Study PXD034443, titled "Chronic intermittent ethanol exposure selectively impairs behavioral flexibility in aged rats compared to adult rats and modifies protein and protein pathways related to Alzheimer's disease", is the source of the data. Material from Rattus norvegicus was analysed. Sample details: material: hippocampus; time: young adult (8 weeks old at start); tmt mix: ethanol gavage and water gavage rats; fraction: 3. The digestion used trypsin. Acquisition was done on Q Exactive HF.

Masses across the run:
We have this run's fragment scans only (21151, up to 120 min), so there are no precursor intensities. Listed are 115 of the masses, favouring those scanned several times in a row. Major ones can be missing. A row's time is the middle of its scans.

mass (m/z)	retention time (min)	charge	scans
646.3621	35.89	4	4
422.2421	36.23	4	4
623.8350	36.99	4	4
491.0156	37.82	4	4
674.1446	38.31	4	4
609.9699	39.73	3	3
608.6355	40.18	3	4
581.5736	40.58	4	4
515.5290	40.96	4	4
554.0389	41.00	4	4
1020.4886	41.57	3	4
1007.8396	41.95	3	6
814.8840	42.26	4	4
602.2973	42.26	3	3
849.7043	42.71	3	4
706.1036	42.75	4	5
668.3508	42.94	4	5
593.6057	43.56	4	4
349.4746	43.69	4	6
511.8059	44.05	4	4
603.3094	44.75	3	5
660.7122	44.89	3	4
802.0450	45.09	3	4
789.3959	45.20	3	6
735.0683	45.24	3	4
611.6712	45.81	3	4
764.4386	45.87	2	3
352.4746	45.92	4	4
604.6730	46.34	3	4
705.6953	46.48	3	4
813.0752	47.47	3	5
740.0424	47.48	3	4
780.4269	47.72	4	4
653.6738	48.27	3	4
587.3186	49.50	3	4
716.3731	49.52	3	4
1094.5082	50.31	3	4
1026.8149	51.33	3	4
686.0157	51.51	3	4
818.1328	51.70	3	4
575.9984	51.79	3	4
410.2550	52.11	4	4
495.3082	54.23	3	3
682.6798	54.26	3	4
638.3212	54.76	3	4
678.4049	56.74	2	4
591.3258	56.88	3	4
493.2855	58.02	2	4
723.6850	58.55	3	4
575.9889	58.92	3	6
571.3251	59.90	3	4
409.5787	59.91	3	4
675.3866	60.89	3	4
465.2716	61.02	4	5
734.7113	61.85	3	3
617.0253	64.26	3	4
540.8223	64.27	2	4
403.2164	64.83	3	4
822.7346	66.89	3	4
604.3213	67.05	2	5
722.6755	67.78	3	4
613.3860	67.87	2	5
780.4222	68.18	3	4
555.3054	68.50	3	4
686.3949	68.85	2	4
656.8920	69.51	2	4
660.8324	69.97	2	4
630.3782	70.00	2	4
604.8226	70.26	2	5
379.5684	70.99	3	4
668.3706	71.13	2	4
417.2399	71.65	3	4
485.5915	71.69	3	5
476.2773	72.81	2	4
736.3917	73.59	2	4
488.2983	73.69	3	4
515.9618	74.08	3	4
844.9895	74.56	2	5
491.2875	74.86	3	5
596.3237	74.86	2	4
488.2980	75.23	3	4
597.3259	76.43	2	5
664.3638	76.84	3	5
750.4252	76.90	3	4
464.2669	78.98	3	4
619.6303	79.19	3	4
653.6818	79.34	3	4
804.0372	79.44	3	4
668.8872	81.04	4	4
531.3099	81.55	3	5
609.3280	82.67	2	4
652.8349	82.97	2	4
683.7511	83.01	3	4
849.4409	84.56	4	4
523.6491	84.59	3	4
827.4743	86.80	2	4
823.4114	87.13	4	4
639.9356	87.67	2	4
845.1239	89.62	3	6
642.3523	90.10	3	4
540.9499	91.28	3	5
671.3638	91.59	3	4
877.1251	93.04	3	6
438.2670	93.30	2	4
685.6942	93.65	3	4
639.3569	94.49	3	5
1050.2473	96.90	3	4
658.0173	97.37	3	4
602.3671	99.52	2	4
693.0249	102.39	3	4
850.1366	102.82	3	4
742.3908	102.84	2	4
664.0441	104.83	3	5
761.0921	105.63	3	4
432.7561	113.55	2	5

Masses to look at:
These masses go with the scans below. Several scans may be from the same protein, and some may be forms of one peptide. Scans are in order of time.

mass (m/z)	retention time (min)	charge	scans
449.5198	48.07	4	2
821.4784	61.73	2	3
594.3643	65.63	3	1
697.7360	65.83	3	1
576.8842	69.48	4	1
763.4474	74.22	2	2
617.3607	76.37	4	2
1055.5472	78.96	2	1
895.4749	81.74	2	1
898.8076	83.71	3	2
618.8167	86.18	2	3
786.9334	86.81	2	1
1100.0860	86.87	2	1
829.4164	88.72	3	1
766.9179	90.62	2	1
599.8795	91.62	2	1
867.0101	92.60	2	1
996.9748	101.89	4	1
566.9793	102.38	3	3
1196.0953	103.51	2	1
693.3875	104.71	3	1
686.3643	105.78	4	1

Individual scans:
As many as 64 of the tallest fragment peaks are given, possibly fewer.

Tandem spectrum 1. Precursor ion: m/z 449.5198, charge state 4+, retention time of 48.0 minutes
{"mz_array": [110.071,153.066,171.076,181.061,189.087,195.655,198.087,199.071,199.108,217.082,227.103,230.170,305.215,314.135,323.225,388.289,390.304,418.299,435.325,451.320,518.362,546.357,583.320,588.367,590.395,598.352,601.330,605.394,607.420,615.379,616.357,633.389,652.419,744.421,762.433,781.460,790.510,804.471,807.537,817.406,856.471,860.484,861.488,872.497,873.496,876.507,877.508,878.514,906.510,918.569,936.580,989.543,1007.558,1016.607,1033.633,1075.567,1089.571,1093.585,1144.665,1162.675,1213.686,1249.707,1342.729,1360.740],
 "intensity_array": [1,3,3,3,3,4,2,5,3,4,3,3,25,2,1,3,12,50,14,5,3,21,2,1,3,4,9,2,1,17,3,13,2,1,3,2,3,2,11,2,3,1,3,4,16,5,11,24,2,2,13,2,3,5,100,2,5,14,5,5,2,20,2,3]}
Peptide: (tmtpro)-LQSEPESIRK(tmtpro)
Chance of being right: 0.99
Next best: none close
Protein: Clathrin light chain A (Clta, P08081)
Explained peaks: internal SE-CO (189.087); internal SE-H2O (199.071); internal EP-CO (199.108); internal SE (217.082); internal EP (227.103); whole tag (305.215); internal SEP (314.135); a1+ (390.304); b1+ (418.299); y1+ (451.320); a2+ (518.362); b2+ (546.357); internal PESIR (583.320); y2-NH3+ (590.395); a3+ (605.394); y2+ (607.420); b3-H2O+ (615.379); b3-NH3+ (616.357); b3+ (633.389); b4-H2O+ (744.421); b4+ (762.433); y4-NH3+ (790.510); y4+ (807.537); y5-H2O+ (918.569); y5+ (936.580); y6-NH3+ (1016.607); y6+ (1033.633); b7+ (1075.567); y7-H2O+ (1144.665); y7+ (1162.675); y8+ (1249.707); y9-NH3+ (1360.740)

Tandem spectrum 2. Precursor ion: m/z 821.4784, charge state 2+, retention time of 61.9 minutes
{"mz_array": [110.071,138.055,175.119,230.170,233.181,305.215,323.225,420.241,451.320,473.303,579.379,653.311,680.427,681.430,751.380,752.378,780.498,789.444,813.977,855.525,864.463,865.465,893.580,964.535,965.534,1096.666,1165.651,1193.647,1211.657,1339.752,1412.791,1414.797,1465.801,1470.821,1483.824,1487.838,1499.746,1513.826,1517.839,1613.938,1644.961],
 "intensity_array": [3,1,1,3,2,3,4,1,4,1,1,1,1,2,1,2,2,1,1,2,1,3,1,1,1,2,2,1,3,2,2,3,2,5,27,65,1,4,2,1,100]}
Peptide: (tmtpro)-DC(cam)AVIVTQK(tmtpro)
Chance of being right: 0.90
Next best: none close
Protein: Proteasome subunit alpha type-6 (Psma6, P60901)
Explained peaks: whole tag (305.215); b1+ (420.241); y1+ (451.320); y2+ (579.379); y3+ (680.427)

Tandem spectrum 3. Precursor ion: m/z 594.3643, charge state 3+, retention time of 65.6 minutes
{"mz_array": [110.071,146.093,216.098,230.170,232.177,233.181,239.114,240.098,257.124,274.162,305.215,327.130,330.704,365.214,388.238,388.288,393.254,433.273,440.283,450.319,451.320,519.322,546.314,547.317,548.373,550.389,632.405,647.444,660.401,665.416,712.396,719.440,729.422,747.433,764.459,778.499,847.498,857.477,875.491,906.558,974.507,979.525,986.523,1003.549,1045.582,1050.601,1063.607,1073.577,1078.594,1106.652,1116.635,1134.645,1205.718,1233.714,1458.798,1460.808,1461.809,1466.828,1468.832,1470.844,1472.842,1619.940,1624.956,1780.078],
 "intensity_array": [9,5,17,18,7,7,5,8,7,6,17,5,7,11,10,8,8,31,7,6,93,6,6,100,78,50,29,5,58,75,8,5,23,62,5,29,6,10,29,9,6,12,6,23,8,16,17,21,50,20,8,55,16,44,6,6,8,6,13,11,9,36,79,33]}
Peptide: (tmtpro)-QNIFLFYVK(tmtpro) via the M+1 peak
Chance of being right: 0.90
Next best: none close
Protein: Microtubule crosslinking factor 1 (Mtcl1, A0A8I6AVZ7)
Explained peaks: whole tag (305.215); b1+ (433.273); y1+ (451.320); a2+ (519.322); b2+ (547.317); y2+ (550.389); a3+ (632.405); b3+ (660.401); b6-NH3+ (1050.601); prec+ (1780.078)

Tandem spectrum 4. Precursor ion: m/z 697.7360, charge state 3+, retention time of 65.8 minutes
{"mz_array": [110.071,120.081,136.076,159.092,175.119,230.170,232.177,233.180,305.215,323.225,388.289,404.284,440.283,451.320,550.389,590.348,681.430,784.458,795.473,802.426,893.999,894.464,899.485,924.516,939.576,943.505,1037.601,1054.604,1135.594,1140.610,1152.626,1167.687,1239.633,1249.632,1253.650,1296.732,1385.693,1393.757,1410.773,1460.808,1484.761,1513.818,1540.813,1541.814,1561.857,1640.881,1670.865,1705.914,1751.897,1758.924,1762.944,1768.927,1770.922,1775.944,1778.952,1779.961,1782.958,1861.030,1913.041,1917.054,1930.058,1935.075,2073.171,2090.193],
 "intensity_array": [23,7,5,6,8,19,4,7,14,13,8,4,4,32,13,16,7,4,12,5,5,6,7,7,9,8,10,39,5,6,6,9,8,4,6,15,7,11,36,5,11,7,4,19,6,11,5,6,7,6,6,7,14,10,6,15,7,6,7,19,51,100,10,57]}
Peptide: (tmtpro)-SK(tmtpro)DDIENMVK(tmtpro)
Chance of being right: 0.99
Next best: none close
Protein: Stress-70 protein, mitochondrial (Hspa9, P48721)
Explained peaks: whole tag (305.215); y1+ (451.320); y2+ (550.389); y3+ (681.430); y4+ (795.473); y5+ (924.516); b3+ (939.576); y6+ (1037.601); b4+ (1054.604); y7-NH3+ (1135.594); y7+ (1152.626); b5+ (1167.687); y8-H2O+ (1249.632); b6+ (1296.732); b7-NH3+ (1393.757); b7+ (1410.773); a8+ (1513.818); b8+ (1541.814); b9+ (1640.881)

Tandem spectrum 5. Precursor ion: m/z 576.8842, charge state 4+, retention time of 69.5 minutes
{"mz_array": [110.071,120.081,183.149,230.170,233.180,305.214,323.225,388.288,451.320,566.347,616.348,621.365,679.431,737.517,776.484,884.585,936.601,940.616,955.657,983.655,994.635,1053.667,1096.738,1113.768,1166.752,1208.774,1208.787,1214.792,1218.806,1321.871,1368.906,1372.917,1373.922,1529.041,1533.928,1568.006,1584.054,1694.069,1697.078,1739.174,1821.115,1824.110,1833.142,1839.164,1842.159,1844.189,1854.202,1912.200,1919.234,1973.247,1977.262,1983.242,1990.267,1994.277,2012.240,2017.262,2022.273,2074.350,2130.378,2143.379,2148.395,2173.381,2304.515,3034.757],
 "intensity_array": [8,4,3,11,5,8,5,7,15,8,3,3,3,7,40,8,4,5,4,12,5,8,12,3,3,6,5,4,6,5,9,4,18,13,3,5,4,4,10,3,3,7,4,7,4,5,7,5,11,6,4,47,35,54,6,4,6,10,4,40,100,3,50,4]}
Peptide: (tmtpro)-K(tmtpro)FVIK(tmtpro)PIDK(tmtpro)
Chance of being right: 0.99
Next best: none close
Protein: Ezrin (Ezr, P31977) (or a close relative)
Explained peaks: immonium F (120.081); whole tag (305.214); y1+ (451.320); y2+ (566.347); y3+ (679.431); b1+ (737.517); y4+ (776.484); b2+ (884.585); a3+ (955.657); b3+ (983.655); b4+ (1096.738); y5+ (1208.787); y6+ (1321.871); b5+ (1529.041); y8+ (1568.006); b7+ (1739.174); b8+ (1854.202); prec+ (2304.515)

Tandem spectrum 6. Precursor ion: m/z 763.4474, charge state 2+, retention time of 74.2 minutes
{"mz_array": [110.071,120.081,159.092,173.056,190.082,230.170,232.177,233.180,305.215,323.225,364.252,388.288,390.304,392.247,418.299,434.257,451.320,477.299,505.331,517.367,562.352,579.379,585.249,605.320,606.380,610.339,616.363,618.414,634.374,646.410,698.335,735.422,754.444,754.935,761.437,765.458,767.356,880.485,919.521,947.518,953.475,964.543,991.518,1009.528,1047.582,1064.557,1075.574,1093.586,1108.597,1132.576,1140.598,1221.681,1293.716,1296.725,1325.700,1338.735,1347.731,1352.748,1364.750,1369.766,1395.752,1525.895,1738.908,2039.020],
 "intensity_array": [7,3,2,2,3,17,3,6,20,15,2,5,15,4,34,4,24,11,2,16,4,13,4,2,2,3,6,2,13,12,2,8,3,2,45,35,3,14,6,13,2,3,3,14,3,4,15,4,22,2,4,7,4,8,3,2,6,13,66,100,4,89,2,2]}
Peptide: (tmtpro)-IVEDWQK(tmtpro)
Chance of being right: 0.99
Next best: none close
Protein: Serine/threonine-protein kinase mTOR (Mtor, P42346)
Explained peaks: immonium W (159.092); whole tag (305.215); a1+ (390.304); b1+ (418.299); y1+ (451.320); b2+ (517.367); y2-NH3+ (562.352); y2+ (579.379); a3+ (618.414); b3+ (646.410); prec-H2O++ (754.444); prec-NH3++ (754.935); b4+ (761.437); y3+ (765.458); y4+ (880.485); a5+ (919.521); b5+ (947.518); y5-H2O+ (991.518); y5+ (1009.528); a6+ (1047.582); b6+ (1075.574); y6+ (1108.597); prec+ (1525.895)

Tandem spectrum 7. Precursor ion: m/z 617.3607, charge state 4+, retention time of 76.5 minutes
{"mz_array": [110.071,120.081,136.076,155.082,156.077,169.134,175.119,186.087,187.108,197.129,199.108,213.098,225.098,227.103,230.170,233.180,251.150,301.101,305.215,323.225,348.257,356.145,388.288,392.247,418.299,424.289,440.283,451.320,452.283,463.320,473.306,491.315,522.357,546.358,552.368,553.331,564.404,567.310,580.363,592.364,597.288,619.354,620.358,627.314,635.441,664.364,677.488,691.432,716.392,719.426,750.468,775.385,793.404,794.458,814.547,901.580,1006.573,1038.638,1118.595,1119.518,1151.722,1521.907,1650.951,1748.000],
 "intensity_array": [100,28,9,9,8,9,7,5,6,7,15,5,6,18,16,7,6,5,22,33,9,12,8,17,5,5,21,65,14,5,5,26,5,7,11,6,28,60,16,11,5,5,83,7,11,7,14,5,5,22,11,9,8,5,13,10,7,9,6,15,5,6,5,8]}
Peptide: (tmtpro)-SVEVPEELQLHSHLLK(tmtpro)
Chance of being right: 0.99
Next best: none close
Protein: 2-oxoadipate dehydrogenase complex component E1 (Dhtkd1, Q4KLP0)
Explained peaks: immonium H (110.071); internal VP-CO (169.134); internal VP (197.129); internal PE-CO (199.108); internal HS (225.098); internal PE (227.103); internal LH (251.150); whole tag (305.215); internal PEE (356.145); b1+ (392.247); y1+ (451.320); a2+ (463.320); b2-H2O+ (473.306); b2+ (491.315); y2+ (564.404); a3+ (592.364); internal PEELQ (597.288); b3+ (620.358); y3+ (677.488); a4+ (691.432); b4+ (719.426); y4+ (814.547); y5+ (901.580); y6+ (1038.638); y7+ (1151.722); y10+ (1521.907); y11+ (1650.951); y12+ (1748.000)

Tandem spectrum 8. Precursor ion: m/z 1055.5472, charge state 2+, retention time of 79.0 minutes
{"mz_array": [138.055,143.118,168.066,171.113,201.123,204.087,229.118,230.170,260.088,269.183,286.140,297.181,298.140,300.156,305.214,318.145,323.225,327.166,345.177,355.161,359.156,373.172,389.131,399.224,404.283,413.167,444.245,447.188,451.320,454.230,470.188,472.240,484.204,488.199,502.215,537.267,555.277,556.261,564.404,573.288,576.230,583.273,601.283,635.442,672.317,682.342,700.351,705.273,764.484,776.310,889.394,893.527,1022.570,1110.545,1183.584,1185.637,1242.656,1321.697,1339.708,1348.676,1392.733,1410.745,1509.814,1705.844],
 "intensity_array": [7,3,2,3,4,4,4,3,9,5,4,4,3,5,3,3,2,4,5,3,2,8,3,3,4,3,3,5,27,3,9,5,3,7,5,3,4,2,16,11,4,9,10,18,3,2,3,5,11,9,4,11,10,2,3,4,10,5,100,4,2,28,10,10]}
Peptide: EVSDGIVAPGYEEEALK(tmtpro)
Chance of being right: 0.99
Next best: none close
Protein: Bifunctional purine biosynthesis protein ATIC (Atic, O35567)
Explained peaks: internal GI-CO (143.118); internal GI (171.113); a2+ (201.123); b2+ (229.118); internal SDG (260.088); internal DGI (286.140); b3-H2O+ (298.140); whole tag (305.214); internal PGY (318.145); internal VSDG (359.156); internal SDGI (373.172); b4-H2O+ (413.167); internal PGYE (447.188); y1+ (451.320); b5-H2O+ (470.188); b5+ (488.199); y2+ (564.404); a6+ (573.288); internal PGYEE (576.230); b6-H2O+ (583.273); b6+ (601.283); y3+ (635.442); b7-H2O+ (682.342); b7+ (700.351); internal PGYEEE (705.273); y4+ (764.484); y5+ (893.527); y6+ (1022.570); y7+ (1185.637); y8+ (1242.656); y9-H2O+ (1321.697); y9+ (1339.708); y10-H2O+ (1392.733); y10+ (1410.745); y11+ (1509.814)

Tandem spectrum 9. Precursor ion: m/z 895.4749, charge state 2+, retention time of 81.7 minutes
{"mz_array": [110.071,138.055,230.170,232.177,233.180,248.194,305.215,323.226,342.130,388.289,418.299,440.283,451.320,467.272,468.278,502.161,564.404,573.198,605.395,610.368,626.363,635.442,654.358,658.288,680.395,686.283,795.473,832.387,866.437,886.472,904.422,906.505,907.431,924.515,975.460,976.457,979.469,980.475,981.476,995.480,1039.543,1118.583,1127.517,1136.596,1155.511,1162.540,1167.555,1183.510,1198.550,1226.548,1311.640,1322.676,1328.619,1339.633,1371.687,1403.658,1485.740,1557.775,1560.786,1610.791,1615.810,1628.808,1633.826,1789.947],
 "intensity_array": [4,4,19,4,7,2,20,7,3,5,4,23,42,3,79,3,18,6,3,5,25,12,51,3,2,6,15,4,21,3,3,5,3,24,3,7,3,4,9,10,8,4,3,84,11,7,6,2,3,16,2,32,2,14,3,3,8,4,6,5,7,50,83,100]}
Peptide: (tmtpro)-YWPDEC(cam)ALK(tmtpro)
Chance of being right: 0.99
Next best: none close
Protein: Tyrosine-protein phosphatase non-receptor type 11 (Ptpn11, P41499)
Explained peaks: whole tag (305.215); internal PDE (342.130); a1+ (440.283); y1+ (451.320); b1+ (468.278); internal PDEC(cam) (502.161); y2+ (564.404); internal PDEC(cam)A (573.198); a2+ (626.363); y3+ (635.442); b2+ (654.358); internal PDEC(cam)AL (686.283); y4+ (795.473); b4+ (866.437); prec-H2O++ (886.472); y5-H2O+ (906.505); y5+ (924.515); b5+ (995.480); y6+ (1039.543); y7-H2O+ (1118.583); a6+ (1127.517); y7+ (1136.596); b6+ (1155.511); a7+ (1198.550); b7+ (1226.548); a8+ (1311.640); y8+ (1322.676); b8+ (1339.633); prec+ (1789.947)

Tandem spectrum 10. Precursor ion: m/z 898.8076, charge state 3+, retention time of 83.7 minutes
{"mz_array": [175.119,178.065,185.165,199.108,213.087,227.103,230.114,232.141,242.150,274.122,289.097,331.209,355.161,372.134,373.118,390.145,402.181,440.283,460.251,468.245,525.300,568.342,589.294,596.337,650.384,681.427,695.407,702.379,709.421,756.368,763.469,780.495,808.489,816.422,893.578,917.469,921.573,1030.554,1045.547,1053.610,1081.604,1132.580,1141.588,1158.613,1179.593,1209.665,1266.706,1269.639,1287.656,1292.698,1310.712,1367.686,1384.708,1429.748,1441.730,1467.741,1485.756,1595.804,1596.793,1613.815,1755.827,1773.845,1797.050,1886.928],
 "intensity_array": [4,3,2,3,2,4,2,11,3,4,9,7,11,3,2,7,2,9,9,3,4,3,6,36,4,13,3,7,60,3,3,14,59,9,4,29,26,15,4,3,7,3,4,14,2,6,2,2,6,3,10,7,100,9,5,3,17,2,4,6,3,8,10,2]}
Peptide: (tmtpro)-YGALVIC(cam)QTPEQITNLEEVGR
Chance of being right: 0.99
Next best: none close
Protein: Elongation factor Ts, mitochondrial (Tsfm, Q9QYU2)
Explained peaks: y1+ (175.119); internal TP (199.108); internal PE (227.103); internal QT (230.114); y2+ (232.141); internal QI (242.150); internal IC(cam) (274.122); internal C(cam)Q (289.097); y3+ (331.209); internal PEQ (355.161); internal C(cam)QT-H2O (372.134); internal C(cam)QT (390.145); internal IC(cam)Q (402.181); a1+ (440.283); y4+ (460.251); internal PEQI (468.245); b2+ (525.300); a3+ (568.342); y5+ (589.294); b3+ (596.337); a4+ (681.427); y6+ (702.379); b4+ (709.421); a5+ (780.495); b5+ (808.489); y7+ (816.422); a6+ (893.578); y8+ (917.469); b6+ (921.573); y9+ (1030.554); a7+ (1053.610); b7+ (1081.604); y10-NH3+ (1141.588); y10+ (1158.613); b8+ (1209.665); y11-H2O+ (1269.639); y11+ (1287.656); b9-H2O+ (1292.698); b9+ (1310.712); y12-NH3+ (1367.686); y12+ (1384.708); y13-H2O+ (1467.741); y13+ (1485.756); y14-H2O+ (1595.804); y14-NH3+ (1596.793); y14+ (1613.815); y15-H2O+ (1755.827); y15+ (1773.845); y16+ (1886.928)

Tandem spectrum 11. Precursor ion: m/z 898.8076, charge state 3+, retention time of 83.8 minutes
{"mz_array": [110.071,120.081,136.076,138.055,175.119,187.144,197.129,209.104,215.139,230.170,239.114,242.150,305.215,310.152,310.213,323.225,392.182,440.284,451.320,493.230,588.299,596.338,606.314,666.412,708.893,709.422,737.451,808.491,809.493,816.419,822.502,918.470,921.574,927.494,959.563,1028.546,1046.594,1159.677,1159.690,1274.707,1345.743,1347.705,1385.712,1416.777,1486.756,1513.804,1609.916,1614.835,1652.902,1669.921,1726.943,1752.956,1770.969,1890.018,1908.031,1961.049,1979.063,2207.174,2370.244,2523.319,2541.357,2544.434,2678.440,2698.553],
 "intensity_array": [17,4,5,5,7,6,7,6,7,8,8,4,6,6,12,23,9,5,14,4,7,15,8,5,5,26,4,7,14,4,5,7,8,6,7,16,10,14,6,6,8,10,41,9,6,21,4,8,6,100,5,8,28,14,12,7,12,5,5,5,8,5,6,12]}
Same precursor as scan 10 and at about the same time. Recurring here: scan 10's b3+, b4+, b5+, b6+, y1+ and y7+.
Peptide: (tmtpro)-YGALVIC(cam)QTPEQITNLEEVGR
Chance of being right: 0.90
Next best: none close
Protein: Elongation factor Ts, mitochondrial (Tsfm, Q9QYU2)
Explained peaks: immonium Y (136.076); y1+ (175.119); whole tag (305.215); a1+ (440.284); b3+ (596.338); b4+ (709.422); b5+ (808.491); y7+ (816.419); b6+ (921.574); prec++ (1347.705)

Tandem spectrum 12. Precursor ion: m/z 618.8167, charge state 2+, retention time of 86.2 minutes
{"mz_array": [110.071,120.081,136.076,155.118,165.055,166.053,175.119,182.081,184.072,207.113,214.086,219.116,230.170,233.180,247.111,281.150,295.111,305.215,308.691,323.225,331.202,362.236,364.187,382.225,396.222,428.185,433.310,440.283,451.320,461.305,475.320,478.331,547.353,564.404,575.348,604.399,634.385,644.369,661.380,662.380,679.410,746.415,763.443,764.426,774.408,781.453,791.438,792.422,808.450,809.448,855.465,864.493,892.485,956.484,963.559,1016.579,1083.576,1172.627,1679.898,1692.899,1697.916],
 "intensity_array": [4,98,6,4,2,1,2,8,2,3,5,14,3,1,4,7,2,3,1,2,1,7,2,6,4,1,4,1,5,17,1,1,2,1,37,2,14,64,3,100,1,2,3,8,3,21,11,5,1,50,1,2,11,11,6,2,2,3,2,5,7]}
Peptide: (tmtpro)-GVNSFM(ox)VY
Chance of being right: 0.99
Next best: none close
Protein: Dihydropyrimidinase-related protein 3 (Dpysl3, Q62952)
Explained peaks: immonium F (120.081); immonium Y (136.076); y1+ (182.081); internal M(ox)V-CO (219.116); internal M(ox)V (247.111); y2+ (281.150); internal FM(ox) (295.111); whole tag (305.215); b1+ (362.236); y3-CH4SO+ (364.187); y3+ (428.185); a2+ (433.310); b2+ (461.305); a3+ (547.353); b3+ (575.348); a4+ (634.385); b4-H2O+ (644.369); b4+ (662.380); a5+ (781.453); b5-H2O+ (791.438); b5-NH3+ (792.422); b5+ (809.448); b6-CH4SO+ (892.485); b6+ (956.484)

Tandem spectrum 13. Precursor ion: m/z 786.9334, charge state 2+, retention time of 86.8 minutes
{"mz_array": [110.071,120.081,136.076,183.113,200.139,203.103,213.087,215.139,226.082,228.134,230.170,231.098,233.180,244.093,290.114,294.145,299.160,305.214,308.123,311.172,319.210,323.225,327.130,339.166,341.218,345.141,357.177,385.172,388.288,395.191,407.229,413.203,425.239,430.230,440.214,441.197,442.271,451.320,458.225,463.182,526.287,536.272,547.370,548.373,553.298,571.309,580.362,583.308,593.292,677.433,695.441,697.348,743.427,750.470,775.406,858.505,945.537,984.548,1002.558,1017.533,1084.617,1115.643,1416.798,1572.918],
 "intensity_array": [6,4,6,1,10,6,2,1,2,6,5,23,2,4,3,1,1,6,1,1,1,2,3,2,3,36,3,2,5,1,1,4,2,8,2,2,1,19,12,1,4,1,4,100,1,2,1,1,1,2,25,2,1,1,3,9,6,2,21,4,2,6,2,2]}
Peptide: TENLLGSYFPK(tmtpro)
Chance of being right: 0.99
Next best: none close
Protein: Proteasome activator complex subunit 1 (Psme1, Q63797)
Explained peaks: immonium F (120.081); immonium Y (136.076); internal NL-CO (200.139); a2+ (203.103); b2-H2O+ (213.087); internal EN-H2O (226.082); internal NL (228.134); b2+ (231.098); internal EN (244.093); internal GSY-H2O (290.114); whole tag (305.214); internal GSY (308.123); b3-H2O+ (327.130); internal ENL-H2O (339.166); internal NLL (341.218); b3+ (345.141); internal ENL (357.177); a4+ (430.230); b4-H2O+ (440.214); b4-NH3+ (441.197); y1+ (451.320); b4+ (458.225); y2+ (548.373); b5-H2O+ (553.298); b5+ (571.309); y3-H2O+ (677.433); y3+ (695.441); b7-H2O+ (697.348); y4+ (858.505); y5+ (945.537); y6-H2O+ (984.548); y6+ (1002.558); y7+ (1115.643)

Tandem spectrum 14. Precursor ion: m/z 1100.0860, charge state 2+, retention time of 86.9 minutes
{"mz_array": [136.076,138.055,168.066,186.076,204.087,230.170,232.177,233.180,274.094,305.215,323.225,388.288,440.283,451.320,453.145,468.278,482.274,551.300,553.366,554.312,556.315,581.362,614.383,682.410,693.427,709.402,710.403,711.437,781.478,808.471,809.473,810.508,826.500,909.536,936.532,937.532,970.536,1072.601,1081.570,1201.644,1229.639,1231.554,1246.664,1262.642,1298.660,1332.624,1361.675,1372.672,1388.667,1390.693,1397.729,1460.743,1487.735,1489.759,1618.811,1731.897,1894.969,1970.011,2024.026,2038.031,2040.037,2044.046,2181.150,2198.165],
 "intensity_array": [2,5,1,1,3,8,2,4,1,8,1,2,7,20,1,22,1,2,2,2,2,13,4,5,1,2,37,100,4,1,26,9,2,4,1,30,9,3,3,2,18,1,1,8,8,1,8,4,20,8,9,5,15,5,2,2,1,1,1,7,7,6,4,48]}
Peptide: (tmtpro)-YLEVQYEC(cam)VPYK(tmtpro)
Chance of being right: 0.99
Next best: none close
Protein: Adhesion G protein-coupled receptor L3 (Adgrl3, Q9Z173)
Explained peaks: immonium Y (136.076); whole tag (305.215); a1+ (440.283); y1+ (451.320); internal YEC(cam) (453.145); b1+ (468.278); a2+ (553.366); b2+ (581.362); y2+ (614.383); a3+ (682.410); y3-H2O+ (693.427); b3+ (710.403); y3+ (711.437); a4+ (781.478); b4+ (809.473); y4+ (810.508); a5+ (909.536); b5+ (937.532); y5+ (970.536); y6-H2O+ (1081.570); a7+ (1201.644); b7+ (1229.639); y7+ (1262.642); y8+ (1390.693); y9+ (1489.759); y10+ (1618.811); y11+ (1731.897)

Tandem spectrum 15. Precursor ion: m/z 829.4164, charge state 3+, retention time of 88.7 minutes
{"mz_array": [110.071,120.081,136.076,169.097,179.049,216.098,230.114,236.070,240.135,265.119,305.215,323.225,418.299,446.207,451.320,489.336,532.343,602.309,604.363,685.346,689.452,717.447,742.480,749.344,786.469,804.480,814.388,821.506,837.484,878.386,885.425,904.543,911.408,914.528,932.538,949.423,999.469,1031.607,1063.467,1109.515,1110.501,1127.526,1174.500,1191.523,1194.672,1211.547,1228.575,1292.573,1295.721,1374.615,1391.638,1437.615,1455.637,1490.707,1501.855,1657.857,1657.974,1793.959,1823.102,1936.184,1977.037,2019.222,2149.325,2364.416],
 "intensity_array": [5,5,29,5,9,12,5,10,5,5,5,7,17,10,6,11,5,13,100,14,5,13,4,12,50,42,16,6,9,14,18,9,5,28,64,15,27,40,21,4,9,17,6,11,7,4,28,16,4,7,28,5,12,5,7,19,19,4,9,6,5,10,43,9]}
Peptide: (tmtpro)-IADISQVYTQNAEM(ox)RPLGC(cam)
Chance of being right: 0.99
Next best: none close
Protein: Proteasome subunit alpha type-6 (Psma6, P60901)
Explained peaks: immonium Y (136.076); y1+ (179.049); internal SQ (216.098); internal TQ (230.114); y2+ (236.070); internal YT (265.119); whole tag (305.215); b1+ (418.299); y4+ (446.207); b2+ (489.336); y5+ (602.309); b3+ (604.363); y6-CH4SO+ (685.346); a4+ (689.452); b4+ (717.447); y6+ (749.344); b5-H2O+ (786.469); b5+ (804.480); y7-CH4SO+ (814.388); y7+ (878.386); y8-CH4SO+ (885.425); a6+ (904.543); b6-H2O+ (914.528); b6+ (932.538); y8+ (949.423); y9-CH4SO+ (999.469); b7+ (1031.607); y9+ (1063.467); y10-CH4SO+ (1127.526); y10-NH3+ (1174.500); y10+ (1191.523); b8+ (1194.672); y11-CH4SO+ (1228.575); y11+ (1292.573); b9+ (1295.721); y12-CH4SO+ (1391.638); y12-H2O+ (1437.615); y12+ (1455.637); y13-CH4SO+ (1490.707); b15-CH4SO+ (1977.037)

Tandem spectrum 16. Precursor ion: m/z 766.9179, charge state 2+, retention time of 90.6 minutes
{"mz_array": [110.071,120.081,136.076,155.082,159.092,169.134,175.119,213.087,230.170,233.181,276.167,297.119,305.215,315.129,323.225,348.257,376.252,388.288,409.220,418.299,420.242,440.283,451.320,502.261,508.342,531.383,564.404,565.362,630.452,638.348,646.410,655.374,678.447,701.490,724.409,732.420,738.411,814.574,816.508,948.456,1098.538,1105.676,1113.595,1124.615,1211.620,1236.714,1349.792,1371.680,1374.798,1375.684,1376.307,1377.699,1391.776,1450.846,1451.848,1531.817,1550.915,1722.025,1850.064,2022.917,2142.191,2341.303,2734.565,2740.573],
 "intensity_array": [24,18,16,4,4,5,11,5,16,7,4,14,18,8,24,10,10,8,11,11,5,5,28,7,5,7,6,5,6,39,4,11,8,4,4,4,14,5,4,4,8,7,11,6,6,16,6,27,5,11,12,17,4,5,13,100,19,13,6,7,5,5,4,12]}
Peptide: (tmtpro)-DLLYSIDAYR
Chance of being right: 0.90
Next best: none close
Protein: Anillin, actin binding protein (Anln, A0A8I6AE50)
Explained peaks: immonium Y (136.076); y1+ (175.119); whole tag (305.215); y3+ (409.220); b1+ (420.242); b3+ (646.410); y9+ (1113.595); b7+ (1124.615)

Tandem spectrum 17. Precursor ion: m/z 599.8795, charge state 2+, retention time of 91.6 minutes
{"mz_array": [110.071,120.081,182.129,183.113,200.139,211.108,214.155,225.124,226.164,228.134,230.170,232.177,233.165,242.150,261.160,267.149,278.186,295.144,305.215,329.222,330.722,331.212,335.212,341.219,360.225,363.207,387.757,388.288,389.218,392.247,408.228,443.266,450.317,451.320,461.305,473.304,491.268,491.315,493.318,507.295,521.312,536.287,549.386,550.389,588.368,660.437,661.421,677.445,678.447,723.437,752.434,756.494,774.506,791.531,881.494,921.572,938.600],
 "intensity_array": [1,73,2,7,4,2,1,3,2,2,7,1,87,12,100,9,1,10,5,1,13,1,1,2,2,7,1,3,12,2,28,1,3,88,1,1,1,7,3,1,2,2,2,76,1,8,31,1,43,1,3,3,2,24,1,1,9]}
Peptide: LFFLQVK(tmtpro)
Chance of being right: 0.98
Next best: none close
Protein: Ezrin (Ezr, P31977) (or a close relative)
Explained peaks: immonium F (120.081); internal QV-CO (200.139); internal LQ-CO (214.155); internal QV (228.134); a2+ (233.165); internal LQ (242.150); b2+ (261.160); internal FF-CO (267.149); internal FF (295.144); whole tag (305.215); internal LQV (341.219); y4-NH3++ (387.757); internal FLQ (389.218); b3+ (408.228); y1+ (451.320); a4+ (493.318); b4+ (521.312); internal FFLQ (536.287); y2+ (550.389); y3-H2O+ (660.437); y3-NH3+ (661.421); y3+ (678.447); y4-NH3+ (774.506); y4+ (791.531); y5-NH3+ (921.572); y5+ (938.600)

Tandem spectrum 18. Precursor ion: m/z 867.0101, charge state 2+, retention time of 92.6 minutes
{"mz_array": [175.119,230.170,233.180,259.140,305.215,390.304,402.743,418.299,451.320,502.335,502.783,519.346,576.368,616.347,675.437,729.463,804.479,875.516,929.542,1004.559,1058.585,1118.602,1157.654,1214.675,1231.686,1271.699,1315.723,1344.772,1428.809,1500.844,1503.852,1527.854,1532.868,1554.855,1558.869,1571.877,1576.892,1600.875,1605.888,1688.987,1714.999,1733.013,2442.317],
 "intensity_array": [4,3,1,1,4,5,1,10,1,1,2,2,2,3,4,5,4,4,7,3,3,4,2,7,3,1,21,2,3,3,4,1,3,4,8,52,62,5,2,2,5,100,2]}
Peptide: (tmtpro)-ITGVEAENLLLTR
Chance of being right: 0.99
Next best: none close
Protein: Tyrosine-protein phosphatase non-receptor type 11 (Ptpn11, P41499)
Explained peaks: y1+ (175.119); y2-NH3+ (259.140); whole tag (305.215); a1+ (390.304); b1+ (418.299); y4+ (502.335); b2+ (519.346); b3+ (576.368); b4+ (675.437); y6+ (729.463); b5+ (804.479); b6+ (875.516); y8+ (929.542); b7+ (1004.559); y9+ (1058.585); b8+ (1118.602); y10+ (1157.654); y11+ (1214.675); b9+ (1231.686); y12+ (1315.723); b10+ (1344.772); prec+ (1733.013)

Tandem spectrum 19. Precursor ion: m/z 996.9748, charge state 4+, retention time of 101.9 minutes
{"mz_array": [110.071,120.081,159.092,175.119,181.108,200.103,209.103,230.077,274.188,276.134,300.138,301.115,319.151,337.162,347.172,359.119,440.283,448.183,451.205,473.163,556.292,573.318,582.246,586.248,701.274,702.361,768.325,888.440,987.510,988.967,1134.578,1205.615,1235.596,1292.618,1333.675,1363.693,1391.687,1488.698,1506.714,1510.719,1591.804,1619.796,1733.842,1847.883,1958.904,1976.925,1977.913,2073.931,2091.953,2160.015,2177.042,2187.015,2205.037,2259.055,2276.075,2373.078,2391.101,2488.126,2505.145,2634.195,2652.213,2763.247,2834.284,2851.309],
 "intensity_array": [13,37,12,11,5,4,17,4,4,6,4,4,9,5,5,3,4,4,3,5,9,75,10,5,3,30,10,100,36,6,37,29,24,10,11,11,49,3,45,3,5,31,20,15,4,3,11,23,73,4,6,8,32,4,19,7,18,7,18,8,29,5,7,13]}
Peptide: (tmtpro)-HAQGGMWYGVDINNEDIADNFQAFVWEPAMVR
Chance of being right: 0.99
Next best: none close
Protein: T-complex protein 1 subunit eta (Cct7, A0A8I6AR12)
Explained peaks: immonium H (110.071); immonium F (120.081); immonium W (159.092); y1+ (175.119); internal AQ (200.103); internal DN (230.077); y2+ (274.188); internal FQ (276.134); internal PAM (300.138); internal ADN (301.115); internal FQA (347.172); internal NED (359.119); internal ADNF (448.183); internal NNED (473.163); y5-NH3+ (556.292); y5+ (573.318); y6+ (702.361); y7+ (888.440); y8+ (987.510); b15++ (988.967); y9+ (1134.578); y10+ (1205.615); b8+ (1235.596); b9+ (1292.618); y11+ (1333.675); a10+ (1363.693); b10+ (1391.687); b11-H2O+ (1488.698); b11+ (1506.714); a12+ (1591.804); b12+ (1619.796); b13+ (1733.842); b14+ (1847.883); b15-H2O+ (1958.904); b15+ (1976.925); b16-H2O+ (2073.931); b16+ (2091.953); a17+ (2177.042); b17-H2O+ (2187.015); b17+ (2205.037); b18-NH3+ (2259.055); b18+ (2276.075); b19-H2O+ (2373.078); b19+ (2391.101); b20-NH3+ (2488.126); b20+ (2505.145); b21-H2O+ (2634.195); b21+ (2652.213); b22-NH3+ (2763.247); b23-NH3+ (2834.284); b23+ (2851.309)

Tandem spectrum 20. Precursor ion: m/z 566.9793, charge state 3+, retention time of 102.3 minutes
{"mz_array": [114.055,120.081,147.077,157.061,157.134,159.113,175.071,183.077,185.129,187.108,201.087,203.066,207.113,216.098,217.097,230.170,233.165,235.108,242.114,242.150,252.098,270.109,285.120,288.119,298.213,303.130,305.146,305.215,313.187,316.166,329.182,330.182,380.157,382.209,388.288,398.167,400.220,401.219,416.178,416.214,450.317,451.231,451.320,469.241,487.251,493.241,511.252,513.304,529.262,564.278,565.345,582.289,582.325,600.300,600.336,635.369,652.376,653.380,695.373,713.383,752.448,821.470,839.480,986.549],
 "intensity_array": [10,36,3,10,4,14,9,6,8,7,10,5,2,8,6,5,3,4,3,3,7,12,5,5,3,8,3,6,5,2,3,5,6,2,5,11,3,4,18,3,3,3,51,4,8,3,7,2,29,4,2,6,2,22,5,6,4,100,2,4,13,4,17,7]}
Peptide: (ac)-ASSQLALFSVSDK(tmtpro)
Chance of being right: 0.99
Next best: none close
Protein: Bifunctional purine biosynthesis protein ATIC (Atic, O35567)
Explained peaks: b1+ (114.055); immonium F (120.081); internal SS-CO (147.077); internal SS-H2O (157.061); internal LA-CO (157.134); internal SV-CO (159.113); internal SS (175.071); b2-H2O+ (183.077); internal LA (185.129); internal SV (187.108); b2+ (201.087); internal SD (203.066); internal FS-CO (207.113); internal SQ (216.098); internal FS-H2O (217.097); internal FS (235.108); internal QL (242.150); b3-H2O+ (270.109); internal SSQ-H2O (285.120); b3+ (288.119); internal LAL (298.213); internal SSQ (303.130); whole tag (305.215); internal QLA (313.187); internal SQL (329.182); b4-H2O+ (398.167); internal SQLA (400.220); b4+ (416.178); internal SSQL (416.214); y1+ (451.320); b5-H2O+ (511.252); b5+ (529.262); b6-H2O+ (582.289); b6+ (600.300); y3-H2O+ (635.369); y3+ (653.380); b7-H2O+ (695.373); b7+ (713.383); y4+ (752.448); y5-H2O+ (821.470); y5+ (839.480); y6+ (986.549)

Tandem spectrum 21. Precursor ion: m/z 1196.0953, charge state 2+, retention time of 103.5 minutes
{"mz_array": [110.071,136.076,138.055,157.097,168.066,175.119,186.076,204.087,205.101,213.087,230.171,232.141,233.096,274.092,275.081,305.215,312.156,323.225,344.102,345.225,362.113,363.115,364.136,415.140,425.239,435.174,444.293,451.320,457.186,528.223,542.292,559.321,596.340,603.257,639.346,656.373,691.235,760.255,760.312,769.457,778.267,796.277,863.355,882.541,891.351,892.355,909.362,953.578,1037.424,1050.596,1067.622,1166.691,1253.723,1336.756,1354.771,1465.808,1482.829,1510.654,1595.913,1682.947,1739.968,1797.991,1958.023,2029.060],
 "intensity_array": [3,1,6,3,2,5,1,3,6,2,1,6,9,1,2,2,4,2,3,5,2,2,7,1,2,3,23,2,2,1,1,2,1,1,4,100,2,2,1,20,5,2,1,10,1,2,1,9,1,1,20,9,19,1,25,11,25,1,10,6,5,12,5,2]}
Peptide: TMMAC(cam)GGSIQTSVNALIPDVLGR
Chance of being right: 0.99
Next best: none close
Protein: T-complex protein 1 subunit eta (Cct7, A0A8I6AR12)
Explained peaks: y1+ (175.119); a2+ (205.101); internal PD (213.087); y2+ (232.141); b2+ (233.096); internal C(cam)GG (275.081); internal PDV (312.156); y3+ (345.225); internal C(cam)GGS (362.113); internal MAC(cam) (363.115); b3+ (364.136); internal IPDV (425.239); b4+ (435.174); y4+ (444.293); y5-NH3+ (542.292); y5+ (559.321); y6-NH3+ (639.346); y6+ (656.373); b7-H2O+ (691.235); y7+ (769.457); b8-H2O+ (778.267); b8+ (796.277); y8+ (882.541); b9-H2O+ (891.351); b9+ (909.362); y9+ (953.578); b10+ (1037.424); y10-NH3+ (1050.596); y10+ (1067.622); y11+ (1166.691); y12+ (1253.723); y13-H2O+ (1336.756); y13+ (1354.771); y14-NH3+ (1465.808); y14+ (1482.829); y15+ (1595.913); y16+ (1682.947); y17+ (1739.968)

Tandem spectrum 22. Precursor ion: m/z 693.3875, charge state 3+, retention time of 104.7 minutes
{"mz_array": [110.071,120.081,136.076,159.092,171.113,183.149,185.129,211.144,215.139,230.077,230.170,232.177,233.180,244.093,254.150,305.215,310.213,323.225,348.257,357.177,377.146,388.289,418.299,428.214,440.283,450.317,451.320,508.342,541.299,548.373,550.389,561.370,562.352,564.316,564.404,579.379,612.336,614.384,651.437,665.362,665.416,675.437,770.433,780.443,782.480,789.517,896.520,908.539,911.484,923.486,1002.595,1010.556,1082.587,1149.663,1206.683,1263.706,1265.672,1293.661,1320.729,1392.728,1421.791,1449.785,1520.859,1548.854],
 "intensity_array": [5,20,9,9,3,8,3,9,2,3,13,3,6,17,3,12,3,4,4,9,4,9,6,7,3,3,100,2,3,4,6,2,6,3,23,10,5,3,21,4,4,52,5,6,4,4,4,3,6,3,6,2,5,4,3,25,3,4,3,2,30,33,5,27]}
Peptide: DQLALAIGTLGENMSLK(tmtpro)
Chance of being right: 0.99
Next best: none close
Protein: Elongation factor Ts, mitochondrial (Tsfm, Q9QYU2)
Explained peaks: b2+ (244.093); whole tag (305.215); b3+ (357.177); b4+ (428.214); y1+ (451.320); b5+ (541.299); y2+ (564.404); b6+ (612.336); y3+ (651.437); y4+ (782.480); y5+ (896.520); y7+ (1082.587); y11-NH3+ (1449.785)

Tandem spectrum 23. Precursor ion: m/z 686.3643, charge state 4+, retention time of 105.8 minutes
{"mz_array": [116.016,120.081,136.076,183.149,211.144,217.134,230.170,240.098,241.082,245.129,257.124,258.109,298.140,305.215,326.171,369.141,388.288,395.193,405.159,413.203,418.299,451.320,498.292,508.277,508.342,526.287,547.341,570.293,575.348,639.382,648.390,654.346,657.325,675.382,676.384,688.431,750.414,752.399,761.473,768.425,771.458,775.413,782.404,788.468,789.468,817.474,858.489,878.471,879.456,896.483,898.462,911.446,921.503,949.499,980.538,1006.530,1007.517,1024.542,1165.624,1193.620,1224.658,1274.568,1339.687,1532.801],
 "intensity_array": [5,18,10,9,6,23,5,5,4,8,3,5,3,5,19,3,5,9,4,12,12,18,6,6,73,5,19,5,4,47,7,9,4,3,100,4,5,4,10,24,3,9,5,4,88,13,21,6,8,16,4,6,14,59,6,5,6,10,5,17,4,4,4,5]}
Peptide: (tmtpro)-LEELC(cam)PFPLDSLQQEMGK(tmtpro)
Chance of being right: 0.99
Next best: none close
Protein: 2-oxoadipate dehydrogenase complex component E1 (Dhtkd1, Q4KLP0)
Explained peaks: immonium F (120.081); internal PL-CO (183.149); internal PL (211.144); internal PF-CO (217.134); internal QE-H2O (240.098); internal PF (245.129); internal QQ (257.124); internal QE (258.109); whole tag (305.215); internal PLD (326.171); internal C(cam)PF (405.159); internal PLDS (413.203); b1+ (418.299); y1+ (451.320); y2+ (508.342); internal PLDSL (526.287); b2+ (547.341); internal PFPLD (570.293); y3+ (639.382); a3+ (648.390); internal PLDSLQ (654.346); internal PFPLDS (657.325); b3+ (676.384); y4-H2O+ (750.414); a4+ (761.473); y4+ (768.425); b4-H2O+ (771.458); y11++ (775.413); b4+ (789.468); y5-H2O+ (878.471); y5-NH3+ (879.456); y5+ (896.483); a5+ (921.503); b5+ (949.499); y6-H2O+ (1006.530); y6-NH3+ (1007.517); y6+ (1024.542); a7+ (1165.624); b7+ (1193.620); y8+ (1224.658); y9+ (1339.687); y11-NH3+ (1532.801)

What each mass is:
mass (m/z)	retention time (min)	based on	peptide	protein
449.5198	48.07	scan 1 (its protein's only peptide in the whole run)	(tmtpro)-LQSEPESIRK(tmtpro)	Clta (rests on one peptide)
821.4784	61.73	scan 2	(tmtpro)-DC(cam)AVIVTQK(tmtpro)	Psma6
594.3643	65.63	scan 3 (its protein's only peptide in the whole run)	(tmtpro)-QNIFLFYVK(tmtpro) via the M+1 peak	Mtcl1 (rests on one peptide)
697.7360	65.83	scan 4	(tmtpro)-SK(tmtpro)DDIENMVK(tmtpro)	Hspa9
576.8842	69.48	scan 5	(tmtpro)-K(tmtpro)FVIK(tmtpro)PIDK(tmtpro)	Ezr (or a close relative)
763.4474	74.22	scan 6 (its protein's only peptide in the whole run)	(tmtpro)-IVEDWQK(tmtpro)	Mtor (rests on one peptide)
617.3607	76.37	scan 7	(tmtpro)-SVEVPEELQLHSHLLK(tmtpro)	Dhtkd1
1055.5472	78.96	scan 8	EVSDGIVAPGYEEEALK(tmtpro)	Atic
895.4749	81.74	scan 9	(tmtpro)-YWPDEC(cam)ALK(tmtpro)	Ptpn11
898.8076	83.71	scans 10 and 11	(tmtpro)-YGALVIC(cam)QTPEQITNLEEVGR	Tsfm
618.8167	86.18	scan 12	(tmtpro)-GVNSFM(ox)VY	Dpysl3
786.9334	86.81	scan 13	TENLLGSYFPK(tmtpro)	Psme1
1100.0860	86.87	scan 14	(tmtpro)-YLEVQYEC(cam)VPYK(tmtpro)	Adgrl3
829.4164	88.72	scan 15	(tmtpro)-IADISQVYTQNAEM(ox)RPLGC(cam)	Psma6
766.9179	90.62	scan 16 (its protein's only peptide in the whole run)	(tmtpro)-DLLYSIDAYR	Anln (rests on one peptide)
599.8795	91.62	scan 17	LFFLQVK(tmtpro)	Ezr (or a close relative)
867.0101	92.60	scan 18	(tmtpro)-ITGVEAENLLLTR	Ptpn11
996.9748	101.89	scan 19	(tmtpro)-HAQGGMWYGVDINNEDIADNFQAFVWEPAMVR	Cct7
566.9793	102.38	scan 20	(ac)-ASSQLALFSVSDK(tmtpro)	Atic
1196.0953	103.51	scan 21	TMMAC(cam)GGSIQTSVNALIPDVLGR	Cct7
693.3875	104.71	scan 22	DQLALAIGTLGENMSLK(tmtpro)	Tsfm
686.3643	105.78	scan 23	(tmtpro)-LEELC(cam)PFPLDSLQQEMGK(tmtpro)	Dhtkd1

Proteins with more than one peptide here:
- Scans 2 and 15: 2 peptides of Proteasome subunit alpha type-6 (Psma6, P60901). These scans cover residues 46-54 and 118-136 of its 246 residues.
- Scans 5 and 17: 2 peptides of Ezrin (Ezr, P31977). These scans cover residues 101-107 and 254-262 of its 586 residues. Each could also come from a close relative.
- Scans 7 and 23: 2 peptides of 2-oxoadipate dehydrogenase complex component E1 (Dhtkd1, Q4KLP0). These scans cover residues 538-553 and 835-852 of its 920 residues.
- Scans 8 and 20: 2 peptides of Bifunctional purine biosynthesis protein ATIC (Atic, O35567). These scans cover residues 2-14 and 336-352 of its 592 residues.
- Scans 9 and 18: 2 peptides of Tyrosine-protein phosphatase non-receptor type 11 (Ptpn11, P41499). These scans cover residues 11-23 and 370-378 of its 593 residues.
- Scans 10, 11 and 22: 2 peptides of Elongation factor Ts, mitochondrial (Tsfm, Q9QYU2). These scans cover residues 183-199 and 233-253 of its 324 residues.
- Scans 19 and 21: 2 peptides of T-complex protein 1 subunit eta (Cct7, A0A8I6AR12). These scans cover residues 322-344 and 468-499 of its 544 residues.